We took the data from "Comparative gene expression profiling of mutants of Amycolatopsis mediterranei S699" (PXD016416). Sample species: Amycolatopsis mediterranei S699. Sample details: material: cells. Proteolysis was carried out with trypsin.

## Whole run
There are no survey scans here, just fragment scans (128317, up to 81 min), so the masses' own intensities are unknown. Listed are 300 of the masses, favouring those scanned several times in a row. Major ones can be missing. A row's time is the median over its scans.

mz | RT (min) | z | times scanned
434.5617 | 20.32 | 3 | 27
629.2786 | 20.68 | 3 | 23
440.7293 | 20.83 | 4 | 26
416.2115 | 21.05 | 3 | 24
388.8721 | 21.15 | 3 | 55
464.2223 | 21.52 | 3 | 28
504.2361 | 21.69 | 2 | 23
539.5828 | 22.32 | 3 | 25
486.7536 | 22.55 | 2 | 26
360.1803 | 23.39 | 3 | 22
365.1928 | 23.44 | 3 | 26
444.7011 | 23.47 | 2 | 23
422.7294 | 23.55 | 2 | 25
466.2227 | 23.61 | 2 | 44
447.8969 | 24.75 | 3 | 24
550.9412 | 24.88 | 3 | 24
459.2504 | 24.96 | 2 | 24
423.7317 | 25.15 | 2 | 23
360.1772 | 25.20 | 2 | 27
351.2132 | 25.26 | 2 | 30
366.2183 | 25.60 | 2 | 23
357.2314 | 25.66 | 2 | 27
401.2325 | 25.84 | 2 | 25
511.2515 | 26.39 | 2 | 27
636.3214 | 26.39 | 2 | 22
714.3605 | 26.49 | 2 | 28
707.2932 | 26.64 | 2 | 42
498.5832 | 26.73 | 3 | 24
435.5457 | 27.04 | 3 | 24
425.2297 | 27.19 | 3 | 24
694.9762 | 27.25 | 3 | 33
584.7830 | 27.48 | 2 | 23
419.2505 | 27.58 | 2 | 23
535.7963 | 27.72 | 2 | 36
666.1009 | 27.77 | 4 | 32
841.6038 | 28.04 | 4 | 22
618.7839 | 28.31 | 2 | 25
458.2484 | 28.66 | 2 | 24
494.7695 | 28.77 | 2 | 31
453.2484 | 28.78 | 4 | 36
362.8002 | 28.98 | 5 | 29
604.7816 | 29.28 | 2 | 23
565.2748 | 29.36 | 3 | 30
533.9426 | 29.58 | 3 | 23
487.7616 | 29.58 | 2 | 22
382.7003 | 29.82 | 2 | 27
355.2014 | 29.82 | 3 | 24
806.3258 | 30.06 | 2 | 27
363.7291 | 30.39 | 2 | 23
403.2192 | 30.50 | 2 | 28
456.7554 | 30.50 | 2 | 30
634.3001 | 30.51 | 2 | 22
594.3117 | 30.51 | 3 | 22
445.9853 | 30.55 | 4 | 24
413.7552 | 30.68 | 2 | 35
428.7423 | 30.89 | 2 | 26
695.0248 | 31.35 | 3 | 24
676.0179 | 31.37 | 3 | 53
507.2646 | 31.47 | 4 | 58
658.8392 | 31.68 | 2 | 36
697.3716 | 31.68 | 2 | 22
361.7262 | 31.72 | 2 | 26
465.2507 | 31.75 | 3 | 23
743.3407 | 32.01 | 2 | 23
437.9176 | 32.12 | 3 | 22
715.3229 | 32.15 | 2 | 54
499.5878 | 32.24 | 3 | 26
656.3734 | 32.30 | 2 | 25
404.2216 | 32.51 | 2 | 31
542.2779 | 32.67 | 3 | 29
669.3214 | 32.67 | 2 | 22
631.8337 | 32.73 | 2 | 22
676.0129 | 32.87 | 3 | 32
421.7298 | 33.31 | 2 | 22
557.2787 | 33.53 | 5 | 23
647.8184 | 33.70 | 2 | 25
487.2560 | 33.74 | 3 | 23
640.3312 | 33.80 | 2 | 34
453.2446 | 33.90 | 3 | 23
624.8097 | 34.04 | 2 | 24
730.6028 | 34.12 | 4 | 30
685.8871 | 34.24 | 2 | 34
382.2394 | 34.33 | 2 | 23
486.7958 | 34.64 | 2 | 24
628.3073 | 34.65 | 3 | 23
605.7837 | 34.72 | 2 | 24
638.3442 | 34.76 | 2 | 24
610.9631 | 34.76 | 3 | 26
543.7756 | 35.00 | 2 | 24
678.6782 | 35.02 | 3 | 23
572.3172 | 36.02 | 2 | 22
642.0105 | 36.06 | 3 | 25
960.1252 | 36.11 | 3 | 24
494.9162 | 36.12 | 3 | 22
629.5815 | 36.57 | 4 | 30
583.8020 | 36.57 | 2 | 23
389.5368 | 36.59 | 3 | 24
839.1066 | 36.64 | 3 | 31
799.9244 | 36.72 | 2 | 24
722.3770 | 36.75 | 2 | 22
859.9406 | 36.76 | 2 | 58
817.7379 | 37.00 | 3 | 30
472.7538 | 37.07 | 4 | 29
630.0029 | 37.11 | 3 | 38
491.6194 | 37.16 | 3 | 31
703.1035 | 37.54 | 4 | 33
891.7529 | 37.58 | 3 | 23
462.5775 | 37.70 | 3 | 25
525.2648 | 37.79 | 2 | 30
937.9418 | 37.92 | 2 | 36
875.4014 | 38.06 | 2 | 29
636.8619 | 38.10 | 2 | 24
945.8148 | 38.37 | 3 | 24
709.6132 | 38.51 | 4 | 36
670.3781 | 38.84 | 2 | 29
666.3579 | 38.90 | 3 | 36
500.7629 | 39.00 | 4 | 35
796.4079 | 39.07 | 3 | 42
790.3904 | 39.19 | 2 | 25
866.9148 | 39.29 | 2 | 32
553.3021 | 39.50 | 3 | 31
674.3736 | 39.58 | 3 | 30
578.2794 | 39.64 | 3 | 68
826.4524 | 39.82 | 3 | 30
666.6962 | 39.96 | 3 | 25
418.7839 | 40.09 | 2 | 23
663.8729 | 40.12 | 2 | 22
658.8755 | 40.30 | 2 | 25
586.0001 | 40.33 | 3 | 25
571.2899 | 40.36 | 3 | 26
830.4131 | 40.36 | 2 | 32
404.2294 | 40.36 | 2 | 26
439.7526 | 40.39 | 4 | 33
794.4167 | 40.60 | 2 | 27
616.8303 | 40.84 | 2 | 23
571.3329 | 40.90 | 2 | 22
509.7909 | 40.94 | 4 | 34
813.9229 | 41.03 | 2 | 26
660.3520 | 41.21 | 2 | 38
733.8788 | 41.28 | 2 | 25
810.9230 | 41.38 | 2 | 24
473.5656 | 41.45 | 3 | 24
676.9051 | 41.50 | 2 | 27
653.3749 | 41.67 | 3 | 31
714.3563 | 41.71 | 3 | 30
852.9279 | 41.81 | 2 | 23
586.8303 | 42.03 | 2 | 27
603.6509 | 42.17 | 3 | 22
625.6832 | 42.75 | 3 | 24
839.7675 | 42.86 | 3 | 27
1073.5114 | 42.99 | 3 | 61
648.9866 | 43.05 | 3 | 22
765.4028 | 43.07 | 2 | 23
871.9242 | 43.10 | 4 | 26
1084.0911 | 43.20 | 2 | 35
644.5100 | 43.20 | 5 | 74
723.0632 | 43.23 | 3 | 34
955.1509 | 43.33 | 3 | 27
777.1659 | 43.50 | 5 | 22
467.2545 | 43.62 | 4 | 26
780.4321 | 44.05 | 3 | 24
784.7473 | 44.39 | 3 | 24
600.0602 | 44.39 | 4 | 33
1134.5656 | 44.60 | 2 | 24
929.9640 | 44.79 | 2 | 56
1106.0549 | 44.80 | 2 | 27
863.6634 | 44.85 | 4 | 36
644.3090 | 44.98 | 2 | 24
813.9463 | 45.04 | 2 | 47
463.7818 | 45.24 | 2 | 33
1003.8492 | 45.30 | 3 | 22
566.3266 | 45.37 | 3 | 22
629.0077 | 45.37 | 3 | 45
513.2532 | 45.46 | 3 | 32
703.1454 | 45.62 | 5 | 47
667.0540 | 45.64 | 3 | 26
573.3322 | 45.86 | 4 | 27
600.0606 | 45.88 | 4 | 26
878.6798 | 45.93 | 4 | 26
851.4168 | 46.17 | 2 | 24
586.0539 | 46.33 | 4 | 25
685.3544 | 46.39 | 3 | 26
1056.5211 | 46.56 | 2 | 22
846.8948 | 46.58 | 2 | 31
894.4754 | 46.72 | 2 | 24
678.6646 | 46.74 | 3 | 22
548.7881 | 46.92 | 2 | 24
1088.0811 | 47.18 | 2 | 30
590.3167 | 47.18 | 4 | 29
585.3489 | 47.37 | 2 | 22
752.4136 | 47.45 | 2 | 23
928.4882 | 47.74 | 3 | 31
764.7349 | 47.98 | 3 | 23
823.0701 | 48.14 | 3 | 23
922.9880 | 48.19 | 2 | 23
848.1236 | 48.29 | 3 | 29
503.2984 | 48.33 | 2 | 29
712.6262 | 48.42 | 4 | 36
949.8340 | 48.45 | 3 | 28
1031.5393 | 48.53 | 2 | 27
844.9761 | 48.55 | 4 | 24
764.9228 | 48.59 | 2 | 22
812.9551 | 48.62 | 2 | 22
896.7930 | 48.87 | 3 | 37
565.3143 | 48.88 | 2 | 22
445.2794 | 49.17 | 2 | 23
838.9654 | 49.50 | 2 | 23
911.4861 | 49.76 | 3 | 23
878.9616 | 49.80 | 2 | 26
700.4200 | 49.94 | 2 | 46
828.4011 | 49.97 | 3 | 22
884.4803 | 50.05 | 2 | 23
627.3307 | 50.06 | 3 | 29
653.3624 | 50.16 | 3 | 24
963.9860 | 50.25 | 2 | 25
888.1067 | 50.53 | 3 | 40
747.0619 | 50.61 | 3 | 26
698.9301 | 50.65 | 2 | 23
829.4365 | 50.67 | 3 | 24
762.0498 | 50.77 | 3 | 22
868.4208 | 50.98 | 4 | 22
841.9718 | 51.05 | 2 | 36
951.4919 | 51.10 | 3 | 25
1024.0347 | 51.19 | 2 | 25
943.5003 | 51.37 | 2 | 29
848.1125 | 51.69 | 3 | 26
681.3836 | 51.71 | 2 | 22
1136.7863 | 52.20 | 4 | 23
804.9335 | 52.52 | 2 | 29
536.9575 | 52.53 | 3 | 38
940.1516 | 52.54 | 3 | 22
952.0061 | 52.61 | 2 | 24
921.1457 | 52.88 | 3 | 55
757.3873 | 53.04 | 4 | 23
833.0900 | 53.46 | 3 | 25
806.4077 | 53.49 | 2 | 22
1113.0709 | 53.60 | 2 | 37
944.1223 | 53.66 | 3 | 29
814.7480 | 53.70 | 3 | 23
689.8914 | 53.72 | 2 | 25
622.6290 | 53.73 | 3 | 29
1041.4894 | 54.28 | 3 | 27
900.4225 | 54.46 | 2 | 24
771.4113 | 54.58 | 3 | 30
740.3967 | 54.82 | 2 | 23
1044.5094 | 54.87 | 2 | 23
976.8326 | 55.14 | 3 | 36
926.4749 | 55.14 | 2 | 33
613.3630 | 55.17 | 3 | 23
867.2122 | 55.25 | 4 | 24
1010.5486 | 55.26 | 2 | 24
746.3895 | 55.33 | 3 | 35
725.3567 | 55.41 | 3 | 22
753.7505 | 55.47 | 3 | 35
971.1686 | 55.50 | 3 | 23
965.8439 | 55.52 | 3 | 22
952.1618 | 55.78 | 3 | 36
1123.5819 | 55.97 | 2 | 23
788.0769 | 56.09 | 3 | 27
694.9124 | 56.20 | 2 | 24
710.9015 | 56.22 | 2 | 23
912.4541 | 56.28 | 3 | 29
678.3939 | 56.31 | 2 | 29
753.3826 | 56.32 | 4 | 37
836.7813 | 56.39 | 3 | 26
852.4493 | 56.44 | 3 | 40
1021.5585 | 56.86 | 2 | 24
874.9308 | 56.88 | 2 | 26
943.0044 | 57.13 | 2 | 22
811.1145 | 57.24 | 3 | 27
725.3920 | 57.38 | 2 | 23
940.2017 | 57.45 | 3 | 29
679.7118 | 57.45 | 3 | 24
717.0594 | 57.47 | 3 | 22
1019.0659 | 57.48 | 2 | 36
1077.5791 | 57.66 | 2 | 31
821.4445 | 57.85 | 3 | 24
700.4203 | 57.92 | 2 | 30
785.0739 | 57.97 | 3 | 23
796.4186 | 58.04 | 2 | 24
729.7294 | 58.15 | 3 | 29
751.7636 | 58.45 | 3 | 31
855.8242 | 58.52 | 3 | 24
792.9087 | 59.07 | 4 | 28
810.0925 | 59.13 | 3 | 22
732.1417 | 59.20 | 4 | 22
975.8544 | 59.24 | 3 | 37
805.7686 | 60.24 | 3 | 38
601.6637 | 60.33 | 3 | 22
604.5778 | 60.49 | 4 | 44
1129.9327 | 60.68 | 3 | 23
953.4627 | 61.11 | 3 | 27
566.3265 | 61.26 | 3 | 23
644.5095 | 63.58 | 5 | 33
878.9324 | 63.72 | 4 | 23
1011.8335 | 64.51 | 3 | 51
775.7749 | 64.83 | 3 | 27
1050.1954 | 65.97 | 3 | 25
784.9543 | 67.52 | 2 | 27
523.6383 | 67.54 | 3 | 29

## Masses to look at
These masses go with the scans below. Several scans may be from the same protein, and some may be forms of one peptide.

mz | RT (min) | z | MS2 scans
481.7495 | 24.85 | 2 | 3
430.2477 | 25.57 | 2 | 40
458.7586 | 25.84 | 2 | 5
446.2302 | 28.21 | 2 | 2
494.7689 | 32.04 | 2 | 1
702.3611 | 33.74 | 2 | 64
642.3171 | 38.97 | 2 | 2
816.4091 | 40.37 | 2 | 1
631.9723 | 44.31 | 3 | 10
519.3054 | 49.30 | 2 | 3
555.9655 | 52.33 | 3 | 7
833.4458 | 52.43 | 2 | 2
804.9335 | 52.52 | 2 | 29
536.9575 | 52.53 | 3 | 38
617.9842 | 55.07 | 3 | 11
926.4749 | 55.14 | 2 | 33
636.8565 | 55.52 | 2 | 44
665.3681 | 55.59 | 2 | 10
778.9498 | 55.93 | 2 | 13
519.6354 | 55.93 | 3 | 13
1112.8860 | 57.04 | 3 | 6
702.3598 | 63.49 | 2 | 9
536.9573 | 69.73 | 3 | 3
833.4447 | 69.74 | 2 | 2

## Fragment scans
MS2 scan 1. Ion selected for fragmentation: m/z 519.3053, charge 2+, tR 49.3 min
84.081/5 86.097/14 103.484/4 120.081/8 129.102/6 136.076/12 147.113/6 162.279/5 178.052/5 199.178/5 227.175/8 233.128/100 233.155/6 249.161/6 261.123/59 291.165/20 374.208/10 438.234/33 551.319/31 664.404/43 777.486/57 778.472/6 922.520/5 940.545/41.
Proposed sequence: PYILLFGSK
Est. probability: 99%
Close rivals: none
Labelled peaks: 147.113 y1, 291.165 y3, 438.234 y4, 551.319 y5, 664.404 y6, 777.486 y7, 940.545 y8, 261.123 b2, 374.208 b3, 129.102 y1-H2O, 233.128 a2, 199.178 int(IL-CO), 227.175 int(IL), 84.081 imm. K-NH3, 86.097 imm. L/I, 120.081 imm. F, 136.076 imm. Y

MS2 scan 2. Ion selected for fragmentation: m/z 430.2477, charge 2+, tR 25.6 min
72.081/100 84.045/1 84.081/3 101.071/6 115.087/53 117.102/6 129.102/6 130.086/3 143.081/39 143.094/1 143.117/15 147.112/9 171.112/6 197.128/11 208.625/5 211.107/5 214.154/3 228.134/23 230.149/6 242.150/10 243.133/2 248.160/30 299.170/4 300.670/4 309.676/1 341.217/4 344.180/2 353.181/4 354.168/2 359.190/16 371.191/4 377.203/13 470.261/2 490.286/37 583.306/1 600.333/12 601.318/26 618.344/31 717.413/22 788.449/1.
Proposed sequence: AAVQIETK
Est. probability: 99%
Close rivals: none
Labelled peaks: 147.112 y1, 248.160 y2, 377.203 y3, 490.286 y4, 618.344 y5, 309.676 y5 2+, 717.413 y6, 788.449 y7, 143.081 b2, 242.150 b3, 129.102 y1-H2O, 130.086 y1-NH3, 230.149 y2-H2O, 359.190 y3-H2O, 600.333 y5-H2O, 601.318 y5-NH3, 300.670 y5-H2O 2+, 353.181 b4-NH3, 115.087 a2, 214.154 a3, 143.117 int(AV-CO), 171.112 int(AV), 228.134 int(VQ), 243.133 int(IE), 299.170 int(AVQ), 341.217 int(VQI), 344.180 int(IET), 371.191 int(QIE), 470.261 int(VQIE), 72.081 imm. V, 84.045 imm. E-H2O, 84.081 imm. K-NH3, 101.071 imm. Q

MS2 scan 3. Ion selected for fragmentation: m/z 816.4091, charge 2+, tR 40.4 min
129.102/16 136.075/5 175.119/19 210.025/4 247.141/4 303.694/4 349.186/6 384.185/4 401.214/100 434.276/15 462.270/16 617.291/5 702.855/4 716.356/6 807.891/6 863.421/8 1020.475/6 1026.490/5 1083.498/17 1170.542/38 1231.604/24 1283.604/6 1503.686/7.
Proposed sequence: KGYISGYFVTDPER
Est. probability: 99%
Close rivals: none
Labelled peaks: 175.119 y1, 401.214 y3, 617.291 y5, 716.356 y6, 863.421 y7, 1026.490 y8, 1083.498 y9, 1170.542 y10, 1283.604 y11, 1503.686 y13, 349.186 b3, 462.270 b4, 1231.604 b11, 384.185 y3-NH3, 434.276 a4, 807.891 p-NH3 2+, 247.141 int(FV), 136.075 imm. Y

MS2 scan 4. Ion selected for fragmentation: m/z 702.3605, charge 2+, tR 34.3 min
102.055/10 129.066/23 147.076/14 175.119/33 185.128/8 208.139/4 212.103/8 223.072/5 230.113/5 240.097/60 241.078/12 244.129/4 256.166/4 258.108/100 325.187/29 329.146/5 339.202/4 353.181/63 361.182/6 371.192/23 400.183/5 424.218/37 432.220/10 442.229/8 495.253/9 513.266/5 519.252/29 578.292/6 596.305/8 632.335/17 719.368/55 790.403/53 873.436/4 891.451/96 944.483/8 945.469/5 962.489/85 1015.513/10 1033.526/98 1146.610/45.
Proposed sequence: EQIAATASISAADR
Est. probability: 99%
Close rivals: none
Labelled peaks: 175.119 y1, 361.182 y3, 432.220 y4, 519.252 y5, 632.335 y6, 719.368 y7, 790.403 y8, 891.451 y9, 962.489 y10, 1033.526 y11, 1146.610 y12, 258.108 b2, 371.192 b3, 442.229 b4, 513.266 b5, 873.436 y9-H2O, 944.483 y10-H2O, 945.469 y10-NH3, 1015.513 y11-H2O, 240.097 b2-H2O, 241.078 b2-NH3, 353.181 b3-H2O, 424.218 b4-H2O, 495.253 b5-H2O, 596.305 b6-H2O, 102.055 a1, 230.113 a2, 185.128 int(IA), 244.129 int(AAT), 256.166 int(IAA)

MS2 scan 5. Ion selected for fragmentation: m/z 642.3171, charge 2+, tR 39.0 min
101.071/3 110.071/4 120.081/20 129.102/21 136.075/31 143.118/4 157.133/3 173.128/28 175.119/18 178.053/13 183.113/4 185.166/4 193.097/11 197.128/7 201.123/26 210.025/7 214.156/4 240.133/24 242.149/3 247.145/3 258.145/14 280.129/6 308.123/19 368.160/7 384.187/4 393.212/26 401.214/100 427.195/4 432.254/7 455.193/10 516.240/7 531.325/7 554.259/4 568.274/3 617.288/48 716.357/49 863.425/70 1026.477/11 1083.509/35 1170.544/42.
Against scan 3, the neutral mass is about 348.18 Da lighter. Shared peaks include scan 3's y1, y3, y5, y6, y7, y9 and y10.
Proposed sequence: ISGYFVTDPER
Est. probability: 99%
Close rivals: none
Labelled peaks: 175.119 y1, 401.214 y3, 516.240 y4, 617.288 y5, 716.357 y6, 863.425 y7, 1083.509 y9, 1170.544 y10, 201.123 b2, 258.145 b3, 568.274 b5, 384.187 y3-NH3, 183.113 b2-H2O, 240.133 b3-H2O, 173.128 a2, 247.145 int(FV), 308.123 int(SGY), 368.160 int(GYF), 455.193 int(SGYF), 120.081 imm. F, 136.075 imm. Y

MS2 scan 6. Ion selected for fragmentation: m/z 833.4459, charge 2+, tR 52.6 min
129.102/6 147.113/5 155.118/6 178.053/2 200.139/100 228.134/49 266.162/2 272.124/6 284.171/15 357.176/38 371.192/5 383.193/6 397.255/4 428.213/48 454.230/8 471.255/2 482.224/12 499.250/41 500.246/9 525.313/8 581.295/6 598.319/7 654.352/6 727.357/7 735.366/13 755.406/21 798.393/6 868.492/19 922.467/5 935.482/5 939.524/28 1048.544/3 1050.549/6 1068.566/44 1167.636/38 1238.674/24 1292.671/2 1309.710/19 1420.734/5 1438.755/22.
Proposed sequence: [Carbamidomethyl]-GIEAAVEAITEQLHK
Est. probability: 70%
Close rivals: none
Labelled peaks: 147.113 y1, 284.171 y2, 397.255 y3, 525.313 y4, 654.352 y5, 755.406 y6, 868.492 y7, 939.524 y8, 1068.566 y9, 1167.636 y10, 1238.674 y11, 1309.710 y12, 1438.755 y13, 228.134 b2, 357.176 b3, 428.213 b4, 499.250 b5, 598.319 b6, 727.357 b7, 798.393 b8, 129.102 y1-H2O, 266.162 y2-H2O, 1050.549 y9-H2O, 1292.671 y12-NH3, 1420.734 y13-H2O, 200.139 a2, 471.255 a5, 272.124 int(EAA), 371.192 int(EQL)

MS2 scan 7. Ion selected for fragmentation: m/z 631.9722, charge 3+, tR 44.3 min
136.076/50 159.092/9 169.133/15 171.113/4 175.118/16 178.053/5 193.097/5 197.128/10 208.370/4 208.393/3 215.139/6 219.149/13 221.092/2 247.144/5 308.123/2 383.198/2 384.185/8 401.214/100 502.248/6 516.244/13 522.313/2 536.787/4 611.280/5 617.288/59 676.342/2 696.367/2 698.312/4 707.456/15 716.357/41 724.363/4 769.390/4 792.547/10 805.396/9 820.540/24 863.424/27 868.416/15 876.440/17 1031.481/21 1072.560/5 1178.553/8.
Compared with scan 3, this peptide measures about 262.09 Da heavier. The peaks in common include that scan's y1, y3, y5, y6 and y7. Moved by the same mass: scan 3's b3 to 611.280 (b5 here), b4 to 724.363 (b6 here).
Proposed sequence: FDKGYISGYFVTDPER
Est. probability: 99%
Close rivals: none
Labelled peaks: 175.118 y1, 401.214 y3, 516.244 y4, 617.288 y5, 716.357 y6, 863.424 y7, 611.280 b5, 724.363 b6, 868.416 b8, 1031.481 b9, 1178.553 b10, 384.185 y3-NH3, 696.367 a6, 193.097 int(GY-CO), 219.149 int(FV-CO), 221.092 int(GY), 247.144 int(FV), 308.123 int(SGY), 136.076 imm. Y

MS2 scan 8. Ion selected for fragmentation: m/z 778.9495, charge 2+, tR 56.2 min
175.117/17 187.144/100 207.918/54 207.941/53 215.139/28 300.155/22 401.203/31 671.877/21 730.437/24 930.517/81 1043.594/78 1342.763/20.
Proposed sequence: TIGELIAEALDKVGK
Est. probability: 90%
Close rivals: none
Labelled peaks: 730.437 y7, 930.517 y9, 1043.594 y10, 1342.763 y13, 671.877 y13 2+, 215.139 b2, 401.203 b4, 187.144 a2, 300.155 int(IGE)

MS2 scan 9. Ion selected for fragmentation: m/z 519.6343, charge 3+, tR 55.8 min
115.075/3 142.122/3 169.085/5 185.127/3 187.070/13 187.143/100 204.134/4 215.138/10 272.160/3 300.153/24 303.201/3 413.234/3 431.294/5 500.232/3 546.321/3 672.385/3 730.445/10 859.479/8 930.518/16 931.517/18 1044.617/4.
Same neutral mass as scan 8, in a different charge state and at about the same time. Shared peaks include that scan's b2, y7 and y9.
Proposed sequence: TIGELIAEALDKVGK
Est. probability: 99%
Close rivals: none
Labelled peaks: 204.134 y2, 303.201 y3, 431.294 y4, 546.321 y5, 730.445 y7, 859.479 y8, 930.518 y9, 215.138 b2, 272.160 b3, 187.143 a2, 185.127 int(IA), 187.070 int(GE), 300.153 int(IGE), 413.234 int(IGEL), 931.517 y9 13C

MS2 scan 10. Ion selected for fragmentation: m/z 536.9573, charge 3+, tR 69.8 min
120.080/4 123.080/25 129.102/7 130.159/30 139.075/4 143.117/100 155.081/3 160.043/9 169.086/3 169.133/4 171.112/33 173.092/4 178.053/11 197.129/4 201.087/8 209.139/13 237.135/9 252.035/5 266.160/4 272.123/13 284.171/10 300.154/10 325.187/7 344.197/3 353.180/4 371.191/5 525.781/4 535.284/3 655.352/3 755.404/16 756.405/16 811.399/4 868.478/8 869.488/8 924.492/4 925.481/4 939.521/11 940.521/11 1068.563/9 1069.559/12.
Proposed sequence: GIEAAVEAITEQLHK
Est. probability: 99%
Close rivals: none
Labelled peaks: 284.171 y2, 755.404 y6, 868.478 y7, 939.521 y8, 1068.563 y9, 655.352 y12 2+, 171.112 b2, 300.154 b3, 371.191 b4, 129.102 y1-H2O, 266.160 y2-H2O, 525.781 y9-H2O 2+, 353.180 b4-H2O, 143.117 a2, 173.092 int(EA-CO), 201.087 int(EA), 272.123 int(EAA), 869.488 y7 13C, 940.521 y8 13C

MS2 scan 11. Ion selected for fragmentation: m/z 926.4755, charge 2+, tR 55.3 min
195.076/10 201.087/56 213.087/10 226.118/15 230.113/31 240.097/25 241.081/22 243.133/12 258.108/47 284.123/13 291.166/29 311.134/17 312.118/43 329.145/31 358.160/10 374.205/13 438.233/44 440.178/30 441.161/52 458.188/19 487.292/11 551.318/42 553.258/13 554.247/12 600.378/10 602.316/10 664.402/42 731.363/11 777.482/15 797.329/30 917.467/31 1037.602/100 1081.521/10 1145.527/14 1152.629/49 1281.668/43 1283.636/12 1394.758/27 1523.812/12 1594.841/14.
Compared with scan 1, this peptide measures about 814.34 Da heavier. The peaks in common include scan 1's y3, y4, y5, y6 and y7.
Proposed sequence: QEAELEDPYILLFGSK
Est. probability: 99%
Close rivals: none
Labelled peaks: 291.166 y3, 438.233 y4, 551.318 y5, 664.402 y6, 777.482 y7, 1037.602 y9, 1152.629 y10, 1281.668 y11, 1394.758 y12, 1594.841 y14, 258.108 b2, 329.145 b3, 458.188 b4, 240.097 b2-H2O, 241.081 b2-NH3, 311.134 b3-H2O, 312.118 b3-NH3, 440.178 b4-H2O, 441.161 b4-NH3, 553.258 b5-H2O, 554.247 b5-NH3, 797.329 b7-H2O, 230.113 a2, 917.467 p-H2O 2+, 201.087 int(EA), 213.087 int(DP), 243.133 int(EL), 358.160 int(LED), 374.205 int(PYI), 487.292 int(PYIL), 600.378 int(PYILL)

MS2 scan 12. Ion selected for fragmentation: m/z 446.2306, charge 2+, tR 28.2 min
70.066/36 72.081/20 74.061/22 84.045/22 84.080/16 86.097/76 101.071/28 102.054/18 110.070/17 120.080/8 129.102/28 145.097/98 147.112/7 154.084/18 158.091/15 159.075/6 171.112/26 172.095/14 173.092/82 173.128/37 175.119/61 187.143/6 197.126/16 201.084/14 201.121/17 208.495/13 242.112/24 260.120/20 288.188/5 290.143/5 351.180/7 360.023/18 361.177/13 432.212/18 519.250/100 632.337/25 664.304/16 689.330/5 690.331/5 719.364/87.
Compared with scan 4, the neutral mass is about 512.26 Da lighter. Shared peaks include that scan's y1, y3, y4, y5, y6 and y7.
Proposed sequence: TASISAADR
Est. probability: 99%
Close rivals: none
Labelled peaks: 175.119 y1, 290.143 y2, 361.177 y3, 432.212 y4, 519.250 y5, 632.337 y6, 719.364 y7, 173.092 b2, 260.120 b3, 158.091 y1-NH3, 351.180 y7-H2O 2+, 242.112 b3-H2O, 74.061 a1, 145.097 a2, 159.075 int(AS), 173.128 int(SI-CO), 201.121 int(SI), 86.097 imm. L/I

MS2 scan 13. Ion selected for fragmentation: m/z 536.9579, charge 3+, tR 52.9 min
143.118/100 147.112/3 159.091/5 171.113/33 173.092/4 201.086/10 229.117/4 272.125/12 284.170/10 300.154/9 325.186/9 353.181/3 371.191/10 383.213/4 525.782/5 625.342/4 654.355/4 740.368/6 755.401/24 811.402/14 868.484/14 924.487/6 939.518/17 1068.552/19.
The same precursor as scan 10, but 17 min earlier. Recurring here: scan 10's b2, b3, b4, y2, y6, y7, y8 and y9.
Proposed sequence: GIEAAVEAITEQLHK
Est. probability: 99%
Close rivals: none
Labelled peaks: 147.112 y1, 284.170 y2, 654.355 y5, 755.401 y6, 868.484 y7, 939.518 y8, 1068.552 y9, 171.113 b2, 300.154 b3, 371.191 b4, 525.782 y9-H2O 2+, 353.181 b4-H2O, 143.118 a2, 173.092 int(EA-CO), 201.086 int(EA), 229.117 int(VE), 272.125 int(EAA)
Likely co-fragmented peptide: LGGIGTWLADEIAHR, 3+, precursor 536.96. Ions: 383.213 y3, 625.342 y5, 740.368 y6, 811.402 y7, 924.487 y8

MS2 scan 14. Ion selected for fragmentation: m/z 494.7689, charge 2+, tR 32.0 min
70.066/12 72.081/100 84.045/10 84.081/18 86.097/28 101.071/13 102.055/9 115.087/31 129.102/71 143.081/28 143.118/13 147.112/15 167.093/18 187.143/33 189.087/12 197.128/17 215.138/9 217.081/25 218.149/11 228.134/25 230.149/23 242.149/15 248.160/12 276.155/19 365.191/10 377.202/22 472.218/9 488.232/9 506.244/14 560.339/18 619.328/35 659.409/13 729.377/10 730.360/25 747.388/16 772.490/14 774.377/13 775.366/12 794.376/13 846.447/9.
Relative to scan 2, this peptide measures about 129.04 Da heavier. The peaks in common include scan 2's b2 and b3. Moved by the same mass: scan 2's y1 to 276.155 (y2 here), y2 to 377.202 (y3 here), y3 to 506.244 (y4 here), y4 to 619.328 (y5 here), y5 to 747.388 (y6 here).
Proposed sequence: AAVQIETKE
Est. probability: 99%
Close rivals: none
Labelled peaks: 276.155 y2, 377.202 y3, 506.244 y4, 619.328 y5, 747.388 y6, 846.447 y7, 143.081 b2, 242.149 b3, 488.232 y4-H2O, 729.377 y6-H2O, 730.360 y6-NH3, 365.191 y6-H2O 2+, 115.087 a2, 228.134 int(VQ), 230.149 int(TK), 72.081 imm. V, 84.045 imm. E-H2O, 84.081 imm. K-NH3, 86.097 imm. L/I, 101.071 imm. Q, 102.055 imm. E

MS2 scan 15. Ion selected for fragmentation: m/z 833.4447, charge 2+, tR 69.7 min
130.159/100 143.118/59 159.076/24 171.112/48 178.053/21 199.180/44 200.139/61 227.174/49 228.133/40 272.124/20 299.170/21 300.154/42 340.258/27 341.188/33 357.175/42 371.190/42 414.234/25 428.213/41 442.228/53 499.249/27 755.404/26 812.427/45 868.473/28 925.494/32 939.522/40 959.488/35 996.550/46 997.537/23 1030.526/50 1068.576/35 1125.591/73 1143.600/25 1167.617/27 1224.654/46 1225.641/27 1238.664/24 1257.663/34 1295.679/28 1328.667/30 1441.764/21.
Compared with scan 13, this peptide measures about 57.02 Da heavier. Shared peaks include that scan's b2, b3 and b4. Moved by the same mass: that scan's y2 to 341.188, y6 to 812.427, y7 to 925.494, y8 to 996.550, y9 to 1125.591.
Proposed sequence: GIEAAVEAITEQLH[Carbamidomethyl]K
Est. probability: 70%
Close rivals: none
Labelled peaks: 341.188 y2, 812.427 y6, 925.494 y7, 996.550 y8, 1125.591 y9, 1224.654 y10, 1295.679 y11, 171.112 b2, 300.154 b3, 371.190 b4, 442.228 b5, 143.118 a2, 414.234 a5, 272.124 int(EAA)

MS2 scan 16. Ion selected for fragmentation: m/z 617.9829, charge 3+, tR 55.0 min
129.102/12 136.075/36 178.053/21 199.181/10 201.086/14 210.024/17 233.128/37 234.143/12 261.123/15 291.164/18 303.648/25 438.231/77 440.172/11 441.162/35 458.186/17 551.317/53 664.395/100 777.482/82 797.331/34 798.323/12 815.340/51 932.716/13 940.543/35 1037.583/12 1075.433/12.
Same neutral mass as scan 11, at another charge and at about the same time. Recurring here: scan 11's b4, y3, y4, y5, y6, y7 and y9.
Proposed sequence: QEAELEDPYILLFGSK
Est. probability: 99%
Close rivals: none
Labelled peaks: 234.143 y2, 291.164 y3, 438.231 y4, 551.317 y5, 664.395 y6, 777.482 y7, 940.543 y8, 1037.583 y9, 458.186 b4, 815.340 b7, 1075.433 b9, 129.102 y1-H2O, 440.172 b4-H2O, 441.162 b4-NH3, 797.331 b7-H2O, 201.086 int(EA), 233.128 int(PY-CO), 261.123 int(PY), 136.075 imm. Y

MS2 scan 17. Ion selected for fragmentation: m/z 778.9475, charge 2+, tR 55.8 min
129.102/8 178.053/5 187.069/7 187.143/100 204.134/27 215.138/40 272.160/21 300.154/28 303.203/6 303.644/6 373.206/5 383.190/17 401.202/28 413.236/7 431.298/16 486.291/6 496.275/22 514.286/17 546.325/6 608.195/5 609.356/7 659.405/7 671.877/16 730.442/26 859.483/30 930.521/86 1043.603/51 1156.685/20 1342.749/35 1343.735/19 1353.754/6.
The same neutral mass as scan 9, in a different charge state and at about the same time. The peaks in common include that scan's b3, y2, y3, y4, y5, y7, y8 and y9.
Proposed sequence: TIGELIAEALDKVGK
Est. probability: 99%
Close rivals: none
Labelled peaks: 204.134 y2, 303.203 y3, 431.298 y4, 546.325 y5, 659.405 y6, 730.442 y7, 859.483 y8, 930.521 y9, 1043.603 y10, 1156.685 y11, 1342.749 y13, 671.877 y13 2+, 215.138 b2, 272.160 b3, 401.202 b4, 514.286 b5, 1353.754 b13, 129.102 y1-H2O, 383.190 b4-H2O, 496.275 b5-H2O, 609.356 b6-H2O, 187.143 a2, 373.206 a4, 486.291 a5, 187.069 int(GE), 300.154 int(IGE), 413.236 int(IGEL)

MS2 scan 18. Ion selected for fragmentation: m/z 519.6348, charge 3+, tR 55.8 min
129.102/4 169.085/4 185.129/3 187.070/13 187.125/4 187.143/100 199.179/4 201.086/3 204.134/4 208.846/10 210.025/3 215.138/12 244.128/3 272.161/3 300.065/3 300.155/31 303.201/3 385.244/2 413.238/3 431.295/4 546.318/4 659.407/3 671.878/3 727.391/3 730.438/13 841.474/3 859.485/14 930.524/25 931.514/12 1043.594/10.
Same precursor as scan 9 and at about the same time. Recurring here: that scan's b3, y2, y3, y4, y5, y7, y8 and y9.
Proposed sequence: TIGELIAEALDKVGK
Est. probability: 99%
Close rivals: none
Labelled peaks: 204.134 y2, 303.201 y3, 431.295 y4, 546.318 y5, 659.407 y6, 730.438 y7, 859.485 y8, 930.524 y9, 1043.594 y10, 671.878 y13 2+, 215.138 b2, 272.161 b3, 129.102 y1-H2O, 841.474 y8-H2O, 187.143 a2, 185.129 int(IA), 187.070 int(GE), 201.086 int(AE), 244.128 int(DK), 300.155 int(IGE), 413.238 int(IGEL)

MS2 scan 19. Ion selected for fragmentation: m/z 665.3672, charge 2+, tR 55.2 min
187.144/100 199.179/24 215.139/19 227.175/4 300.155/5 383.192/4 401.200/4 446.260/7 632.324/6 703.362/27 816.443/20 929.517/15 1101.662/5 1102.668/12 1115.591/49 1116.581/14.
Against scan 17, the neutral mass is about 227.16 Da lighter. The peaks in common include scan 17's b2 and b4. Moved by the same mass: scan 17's y8 to 632.324 (y5 here), y9 to 703.362 (y6 here), y10 to 816.443 (y7 here), y13 to 1115.591 (y10 here).
Proposed sequence: TIGELIAE[Carbamidomethyl]ALDK
Est. probability: 70%
Close rivals: none
Labelled peaks: 446.260 y4, 632.324 y5, 703.362 y6, 816.443 y7, 1115.591 y10, 215.139 b2, 401.200 b4, 383.192 b4-H2O, 187.144 a2, 199.179 int(LI-CO), 227.175 int(LI), 300.155 int(IGE)

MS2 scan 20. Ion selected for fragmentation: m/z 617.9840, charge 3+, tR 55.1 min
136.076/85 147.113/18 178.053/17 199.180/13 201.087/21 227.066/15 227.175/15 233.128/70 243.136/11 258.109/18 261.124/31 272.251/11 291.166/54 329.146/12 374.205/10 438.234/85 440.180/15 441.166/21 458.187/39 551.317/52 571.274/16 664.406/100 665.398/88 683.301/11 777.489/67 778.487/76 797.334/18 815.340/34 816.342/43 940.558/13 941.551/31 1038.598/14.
Same precursor as scan 16 and at about the same time. The peaks in common include that scan's b4, b7, y3, y4, y5, y6, y7 and y8.
Proposed sequence: QEAELEDPYILLFGSK
Est. probability: 99%
Close rivals: none
Labelled peaks: 147.113 y1, 291.166 y3, 438.234 y4, 551.317 y5, 664.406 y6, 777.489 y7, 940.558 y8, 258.109 b2, 329.146 b3, 458.187 b4, 571.274 b5, 815.340 b7, 440.180 b4-H2O, 441.166 b4-NH3, 797.334 b7-H2O, 199.180 int(IL-CO), 201.087 int(EA), 227.175 int(IL), 233.128 int(PY-CO), 243.136 int(EL), 261.124 int(PY), 374.205 int(PYI), 136.076 imm. Y

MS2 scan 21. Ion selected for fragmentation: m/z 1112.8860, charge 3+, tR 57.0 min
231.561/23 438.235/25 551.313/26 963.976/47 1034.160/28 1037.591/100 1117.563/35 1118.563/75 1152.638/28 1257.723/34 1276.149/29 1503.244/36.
Against scan 11, this peptide measures about 1484.70 Da heavier. The peaks in common include that scan's y4, y5, y9 and y10.
Proposed sequence: GYISGYFVTDPERQEAELEDPYILLFGSK
Est. probability: 60%
Close rivals: none
Labelled peaks: 438.235 y4, 551.313 y5, 1037.591 y9, 1152.638 y10, 1117.563 y19 2+

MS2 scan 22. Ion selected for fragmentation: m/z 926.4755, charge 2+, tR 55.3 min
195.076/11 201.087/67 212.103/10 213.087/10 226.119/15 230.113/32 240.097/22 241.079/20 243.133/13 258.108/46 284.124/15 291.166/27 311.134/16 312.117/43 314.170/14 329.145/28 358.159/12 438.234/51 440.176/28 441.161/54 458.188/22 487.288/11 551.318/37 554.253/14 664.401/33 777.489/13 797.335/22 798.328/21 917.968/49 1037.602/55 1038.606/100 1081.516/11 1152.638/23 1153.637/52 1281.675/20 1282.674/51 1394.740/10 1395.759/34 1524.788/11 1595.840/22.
Same precursor as scan 11 and at about the same time. Shared peaks include scan 11's y3, y4, y5, y6, y7, y9, y10 and y11.
Proposed sequence: QEAELEDPYILLFGSK
Est. probability: 99%
Close rivals: none
Labelled peaks: 291.166 y3, 438.234 y4, 551.318 y5, 664.401 y6, 777.489 y7, 1037.602 y9, 1152.638 y10, 1281.675 y11, 258.108 b2, 329.145 b3, 458.188 b4, 240.097 b2-H2O, 241.079 b2-NH3, 311.134 b3-H2O, 312.117 b3-NH3, 440.176 b4-H2O, 441.161 b4-NH3, 797.335 b7-H2O, 230.113 a2, 201.087 int(EA), 213.087 int(DP), 243.133 int(EL), 314.170 int(AEL), 358.159 int(LED), 487.288 int(PYIL)

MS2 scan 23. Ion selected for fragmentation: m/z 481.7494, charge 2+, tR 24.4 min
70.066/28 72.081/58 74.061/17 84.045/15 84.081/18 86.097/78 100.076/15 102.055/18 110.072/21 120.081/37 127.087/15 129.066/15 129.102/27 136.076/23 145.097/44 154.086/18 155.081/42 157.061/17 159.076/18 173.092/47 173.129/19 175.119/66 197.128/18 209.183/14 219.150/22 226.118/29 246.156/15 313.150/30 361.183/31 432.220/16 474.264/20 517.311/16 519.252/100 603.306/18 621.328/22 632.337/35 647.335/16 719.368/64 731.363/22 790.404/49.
Relative to scan 12, the neutral mass is about 71.04 Da heavier. Shared peaks include scan 12's y1, y3, y4, y5, y6 and y7.
Proposed sequence: ATASISAADR
Est. probability: 99%
Close rivals: none
Labelled peaks: 175.119 y1, 361.183 y3, 432.220 y4, 519.252 y5, 632.337 y6, 719.368 y7, 790.404 y8, 173.092 b2, 155.081 b2-H2O, 226.118 b3-H2O, 313.150 b4-H2O, 145.097 a2, 159.076 int(AS), 74.061 imm. T, 86.097 imm. L/I

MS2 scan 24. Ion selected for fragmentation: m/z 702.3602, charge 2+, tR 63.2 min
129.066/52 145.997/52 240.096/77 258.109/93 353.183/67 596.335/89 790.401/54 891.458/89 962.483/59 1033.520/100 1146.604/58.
Same precursor as scan 4, but 29 min later. Recurring here: that scan's b2, y8, y10, y11 and y12.
Proposed sequence: EQIAATASISAADR
Est. probability: 90%
Close rivals: none
Labelled peaks: 790.401 y8, 962.483 y10, 1033.520 y11, 1146.604 y12, 258.109 b2, 240.096 b2-H2O, 353.183 b3-H2O

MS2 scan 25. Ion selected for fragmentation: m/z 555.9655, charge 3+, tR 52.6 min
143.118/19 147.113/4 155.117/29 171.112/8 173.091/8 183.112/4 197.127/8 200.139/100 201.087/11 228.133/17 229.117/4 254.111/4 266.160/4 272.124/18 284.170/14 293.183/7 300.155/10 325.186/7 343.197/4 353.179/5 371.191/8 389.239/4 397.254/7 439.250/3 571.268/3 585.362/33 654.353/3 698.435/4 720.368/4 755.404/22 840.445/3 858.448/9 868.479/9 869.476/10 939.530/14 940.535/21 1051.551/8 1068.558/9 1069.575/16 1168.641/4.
Proposed sequence: none found

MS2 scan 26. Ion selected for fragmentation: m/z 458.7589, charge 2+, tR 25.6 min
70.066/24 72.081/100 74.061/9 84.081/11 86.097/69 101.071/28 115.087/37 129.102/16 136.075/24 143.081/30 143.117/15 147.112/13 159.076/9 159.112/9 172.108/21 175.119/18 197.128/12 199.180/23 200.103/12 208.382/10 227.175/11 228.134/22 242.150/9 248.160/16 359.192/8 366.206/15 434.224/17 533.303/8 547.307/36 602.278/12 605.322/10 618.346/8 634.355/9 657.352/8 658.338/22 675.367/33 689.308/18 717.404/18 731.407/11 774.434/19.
Relative to scan 2, the neutral mass is about 57.02 Da heavier. Shared peaks include that scan's b2, b3, y1 and y2. Shifted by that mass: scan 2's y3 to 434.224, y4 to 547.307, y5 to 675.367, y6 to 774.434.
Proposed sequence: AAVQIE[Carbamidomethyl]TK
Est. probability: 90%
Close rivals: none
Labelled peaks: 147.112 y1, 248.160 y2, 434.224 y3, 547.307 y4, 675.367 y5, 774.434 y6, 143.081 b2, 242.150 b3, 129.102 y1-H2O, 657.352 y5-H2O, 658.338 y5-NH3, 115.087 a2, 228.134 int(VQ), 72.081 imm. V, 74.061 imm. T, 84.081 imm. K-NH3, 86.097 imm. L/I, 101.071 imm. Q

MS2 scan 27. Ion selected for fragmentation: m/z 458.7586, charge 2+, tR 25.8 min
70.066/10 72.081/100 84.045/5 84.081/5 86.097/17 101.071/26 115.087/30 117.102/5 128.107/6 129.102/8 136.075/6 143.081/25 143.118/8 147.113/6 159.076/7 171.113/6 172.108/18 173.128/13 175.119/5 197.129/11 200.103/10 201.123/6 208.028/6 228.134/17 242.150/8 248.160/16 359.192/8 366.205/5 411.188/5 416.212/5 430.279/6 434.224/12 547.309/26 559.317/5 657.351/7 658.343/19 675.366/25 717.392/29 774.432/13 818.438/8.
The same precursor as scan 26 and at about the same time. Recurring here: scan 26's b2, b3, y1, y2, y3, y4, y5 and y6.
Proposed sequence: AAVQIE[Carbamidomethyl]TK
Est. probability: 90%
Close rivals: none
Labelled peaks: 147.113 y1, 248.160 y2, 434.224 y3, 547.309 y4, 675.366 y5, 774.432 y6, 143.081 b2, 242.150 b3, 129.102 y1-H2O, 416.212 y3-H2O, 657.351 y5-H2O, 658.343 y5-NH3, 115.087 a2, 143.118 int(AV-CO), 171.113 int(AV), 228.134 int(VQ), 72.081 imm. V, 84.045 imm. Q-NH3, 84.081 imm. K-NH3, 86.097 imm. L/I, 101.071 imm. Q

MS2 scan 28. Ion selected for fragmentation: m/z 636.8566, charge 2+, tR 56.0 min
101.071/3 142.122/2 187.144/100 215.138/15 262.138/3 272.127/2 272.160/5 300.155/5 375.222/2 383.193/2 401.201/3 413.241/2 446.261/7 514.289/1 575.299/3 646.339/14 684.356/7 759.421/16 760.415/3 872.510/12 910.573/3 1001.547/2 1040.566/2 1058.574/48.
Against scan 17, the neutral mass is about 284.18 Da lighter. Shared peaks include that scan's b2, b3, b4 and b5. Moved by the same mass: scan 17's y5 to 262.138 (y2 here), y6 to 375.222 (y3 here), y7 to 446.261 (y4 here), y8 to 575.299 (y5 here), y9 to 646.339 (y6 here).
Proposed sequence: TIGELIAEALDK
Est. probability: 99%
Close rivals: none
Labelled peaks: 262.138 y2, 375.222 y3, 446.261 y4, 575.299 y5, 646.339 y6, 759.421 y7, 872.510 y8, 1001.547 y9, 1058.574 y10, 215.138 b2, 272.160 b3, 401.201 b4, 514.289 b5, 1040.566 y10-H2O, 383.193 b4-H2O, 187.144 a2, 300.155 int(IGE), 413.241 int(IGEL)

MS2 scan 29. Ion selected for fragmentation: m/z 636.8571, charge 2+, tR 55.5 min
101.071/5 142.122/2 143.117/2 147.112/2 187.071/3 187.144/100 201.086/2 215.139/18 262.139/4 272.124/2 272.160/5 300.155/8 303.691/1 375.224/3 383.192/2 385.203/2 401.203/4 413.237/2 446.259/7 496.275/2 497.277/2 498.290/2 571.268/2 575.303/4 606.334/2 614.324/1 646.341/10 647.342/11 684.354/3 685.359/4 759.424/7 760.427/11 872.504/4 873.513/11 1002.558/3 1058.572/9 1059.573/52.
The same precursor as scan 28. The peaks in common include that scan's y2, y3, y4, y5, y6, y7, y8 and y10.
Proposed sequence: TIGELIAEALDK
Est. probability: 99%
Close rivals: none
Labelled peaks: 147.112 y1, 262.139 y2, 375.224 y3, 446.259 y4, 575.303 y5, 646.341 y6, 759.424 y7, 872.504 y8, 1058.572 y10, 215.139 b2, 272.160 b3, 401.203 b4, 383.192 b4-H2O, 496.275 b5-H2O, 187.144 a2, 187.071 int(GE), 201.086 int(AE), 272.124 int(AEA), 300.155 int(IGE), 413.237 int(IGEL)

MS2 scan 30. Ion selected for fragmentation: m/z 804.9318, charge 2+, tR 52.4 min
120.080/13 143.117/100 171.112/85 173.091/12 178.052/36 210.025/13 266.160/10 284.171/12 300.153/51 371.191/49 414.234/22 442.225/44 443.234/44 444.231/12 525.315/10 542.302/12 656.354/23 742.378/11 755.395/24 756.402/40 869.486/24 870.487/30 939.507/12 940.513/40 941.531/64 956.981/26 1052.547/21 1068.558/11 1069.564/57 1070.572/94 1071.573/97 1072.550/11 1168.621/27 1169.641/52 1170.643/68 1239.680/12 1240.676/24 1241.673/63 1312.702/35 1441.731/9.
The same neutral mass as scan 10, in a different charge state, but 17 min earlier. The peaks in common include scan 10's b2, b3, b4, y2, y6, y8 and y9.
Proposed sequence: GIEAAVEAITEQLHK
Est. probability: 99%
Close rivals: none
Labelled peaks: 284.171 y2, 525.315 y4, 755.395 y6, 939.507 y8, 1068.558 y9, 171.112 b2, 300.153 b3, 371.191 b4, 442.225 b5, 266.160 y2-H2O, 143.117 a2, 414.234 a5

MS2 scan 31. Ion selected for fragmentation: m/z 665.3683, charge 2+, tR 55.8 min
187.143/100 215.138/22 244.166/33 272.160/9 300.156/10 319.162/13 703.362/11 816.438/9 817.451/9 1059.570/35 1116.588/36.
Proposed sequence: TIGELIAEALD[Carbamidomethyl]K
Est. probability: 35%
Close rivals: TIGELIAE[Carbamidomethyl]ALDK (5%)
Same sequence; the site is what is uncertain.
Labelled peaks under the best match: 319.162 y2, 703.362 y6, 816.438 y7, 215.138 b2, 272.160 b3, 187.143 a2, 244.166 a3, 300.156 int(IGE)

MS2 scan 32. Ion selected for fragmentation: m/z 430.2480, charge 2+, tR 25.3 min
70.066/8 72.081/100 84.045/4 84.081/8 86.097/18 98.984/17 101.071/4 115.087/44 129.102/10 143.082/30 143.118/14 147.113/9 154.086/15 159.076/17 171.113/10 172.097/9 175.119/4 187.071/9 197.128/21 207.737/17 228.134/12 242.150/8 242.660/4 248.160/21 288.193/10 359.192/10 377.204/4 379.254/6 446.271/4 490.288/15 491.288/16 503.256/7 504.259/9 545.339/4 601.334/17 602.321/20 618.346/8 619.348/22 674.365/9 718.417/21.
The same precursor as scan 2 and at about the same time. Recurring here: scan 2's b2, b3, y1, y2, y3, y4 and y5.
Proposed sequence: AAVQIETK
Est. probability: 99%
Close rivals: none
Labelled peaks: 147.113 y1, 248.160 y2, 377.204 y3, 490.288 y4, 618.346 y5, 143.082 b2, 242.150 b3, 129.102 y1-H2O, 359.192 y3-H2O, 115.087 a2, 143.118 int(AV-CO), 171.113 int(AV), 228.134 int(VQ), 72.081 imm. V, 84.045 imm. E-H2O, 84.081 imm. K-NH3, 86.097 imm. L/I, 101.071 imm. Q

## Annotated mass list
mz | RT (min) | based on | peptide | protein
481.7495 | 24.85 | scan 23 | ATASISAADR | groEL
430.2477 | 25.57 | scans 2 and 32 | AAVQIETK | groEL
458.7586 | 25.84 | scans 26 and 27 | AAVQIE[Carbamidomethyl]TK | groEL
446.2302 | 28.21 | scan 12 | TASISAADR | groEL
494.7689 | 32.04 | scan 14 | AAVQIETKE | groEL
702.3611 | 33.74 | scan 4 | EQIAATASISAADR | groEL
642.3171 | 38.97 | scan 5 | ISGYFVTDPER | groEL
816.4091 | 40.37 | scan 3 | KGYISGYFVTDPER | groEL
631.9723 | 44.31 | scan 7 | FDKGYISGYFVTDPER | groEL
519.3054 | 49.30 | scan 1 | PYILLFGSK | groEL
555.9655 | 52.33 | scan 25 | unknown | -
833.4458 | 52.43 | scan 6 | [Carbamidomethyl]-GIEAAVEAITEQLHK (uncertain) | groEL, if the peptide is right
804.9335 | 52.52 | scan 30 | GIEAAVEAITEQLHK | groEL
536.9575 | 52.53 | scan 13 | GIEAAVEAITEQLHK | groEL
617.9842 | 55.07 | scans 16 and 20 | QEAELEDPYILLFGSK | groEL
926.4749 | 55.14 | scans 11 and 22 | QEAELEDPYILLFGSK | groEL
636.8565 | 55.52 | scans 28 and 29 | TIGELIAEALDK | groEL
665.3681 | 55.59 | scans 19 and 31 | TIGELIAE[Carbamidomethyl]ALDK (uncertain) | groEL, if the peptide is right
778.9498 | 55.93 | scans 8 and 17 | TIGELIAEALDKVGK | groEL
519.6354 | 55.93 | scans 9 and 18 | TIGELIAEALDKVGK | groEL
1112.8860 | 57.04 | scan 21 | GYISGYFVTDPERQEAELEDPYILLFGSK (uncertain) | groEL, if the peptide is right
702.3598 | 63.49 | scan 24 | EQIAATASISAADR | groEL
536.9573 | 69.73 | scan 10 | GIEAAVEAITEQLHK | groEL
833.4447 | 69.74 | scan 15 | GIEAAVEAITEQLH[Carbamidomethyl]K (uncertain) | groEL, if the peptide is right

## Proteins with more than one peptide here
- Scans 1, 2, 3, 4, 5, 7, 8, 9, 10, 11, 12, 13, 14, 16, 17, 18, 20, 22, 23, 24, 26, 27, 28, 29, 30 and 32: 13 peptides of Chaperonin GroEL (groEL, A0A9R0UDX7). These scans cover residues 118-169 and 193-224 of its 542 residues. Scans 6, 15, 19, 21 and 31 may belong here too.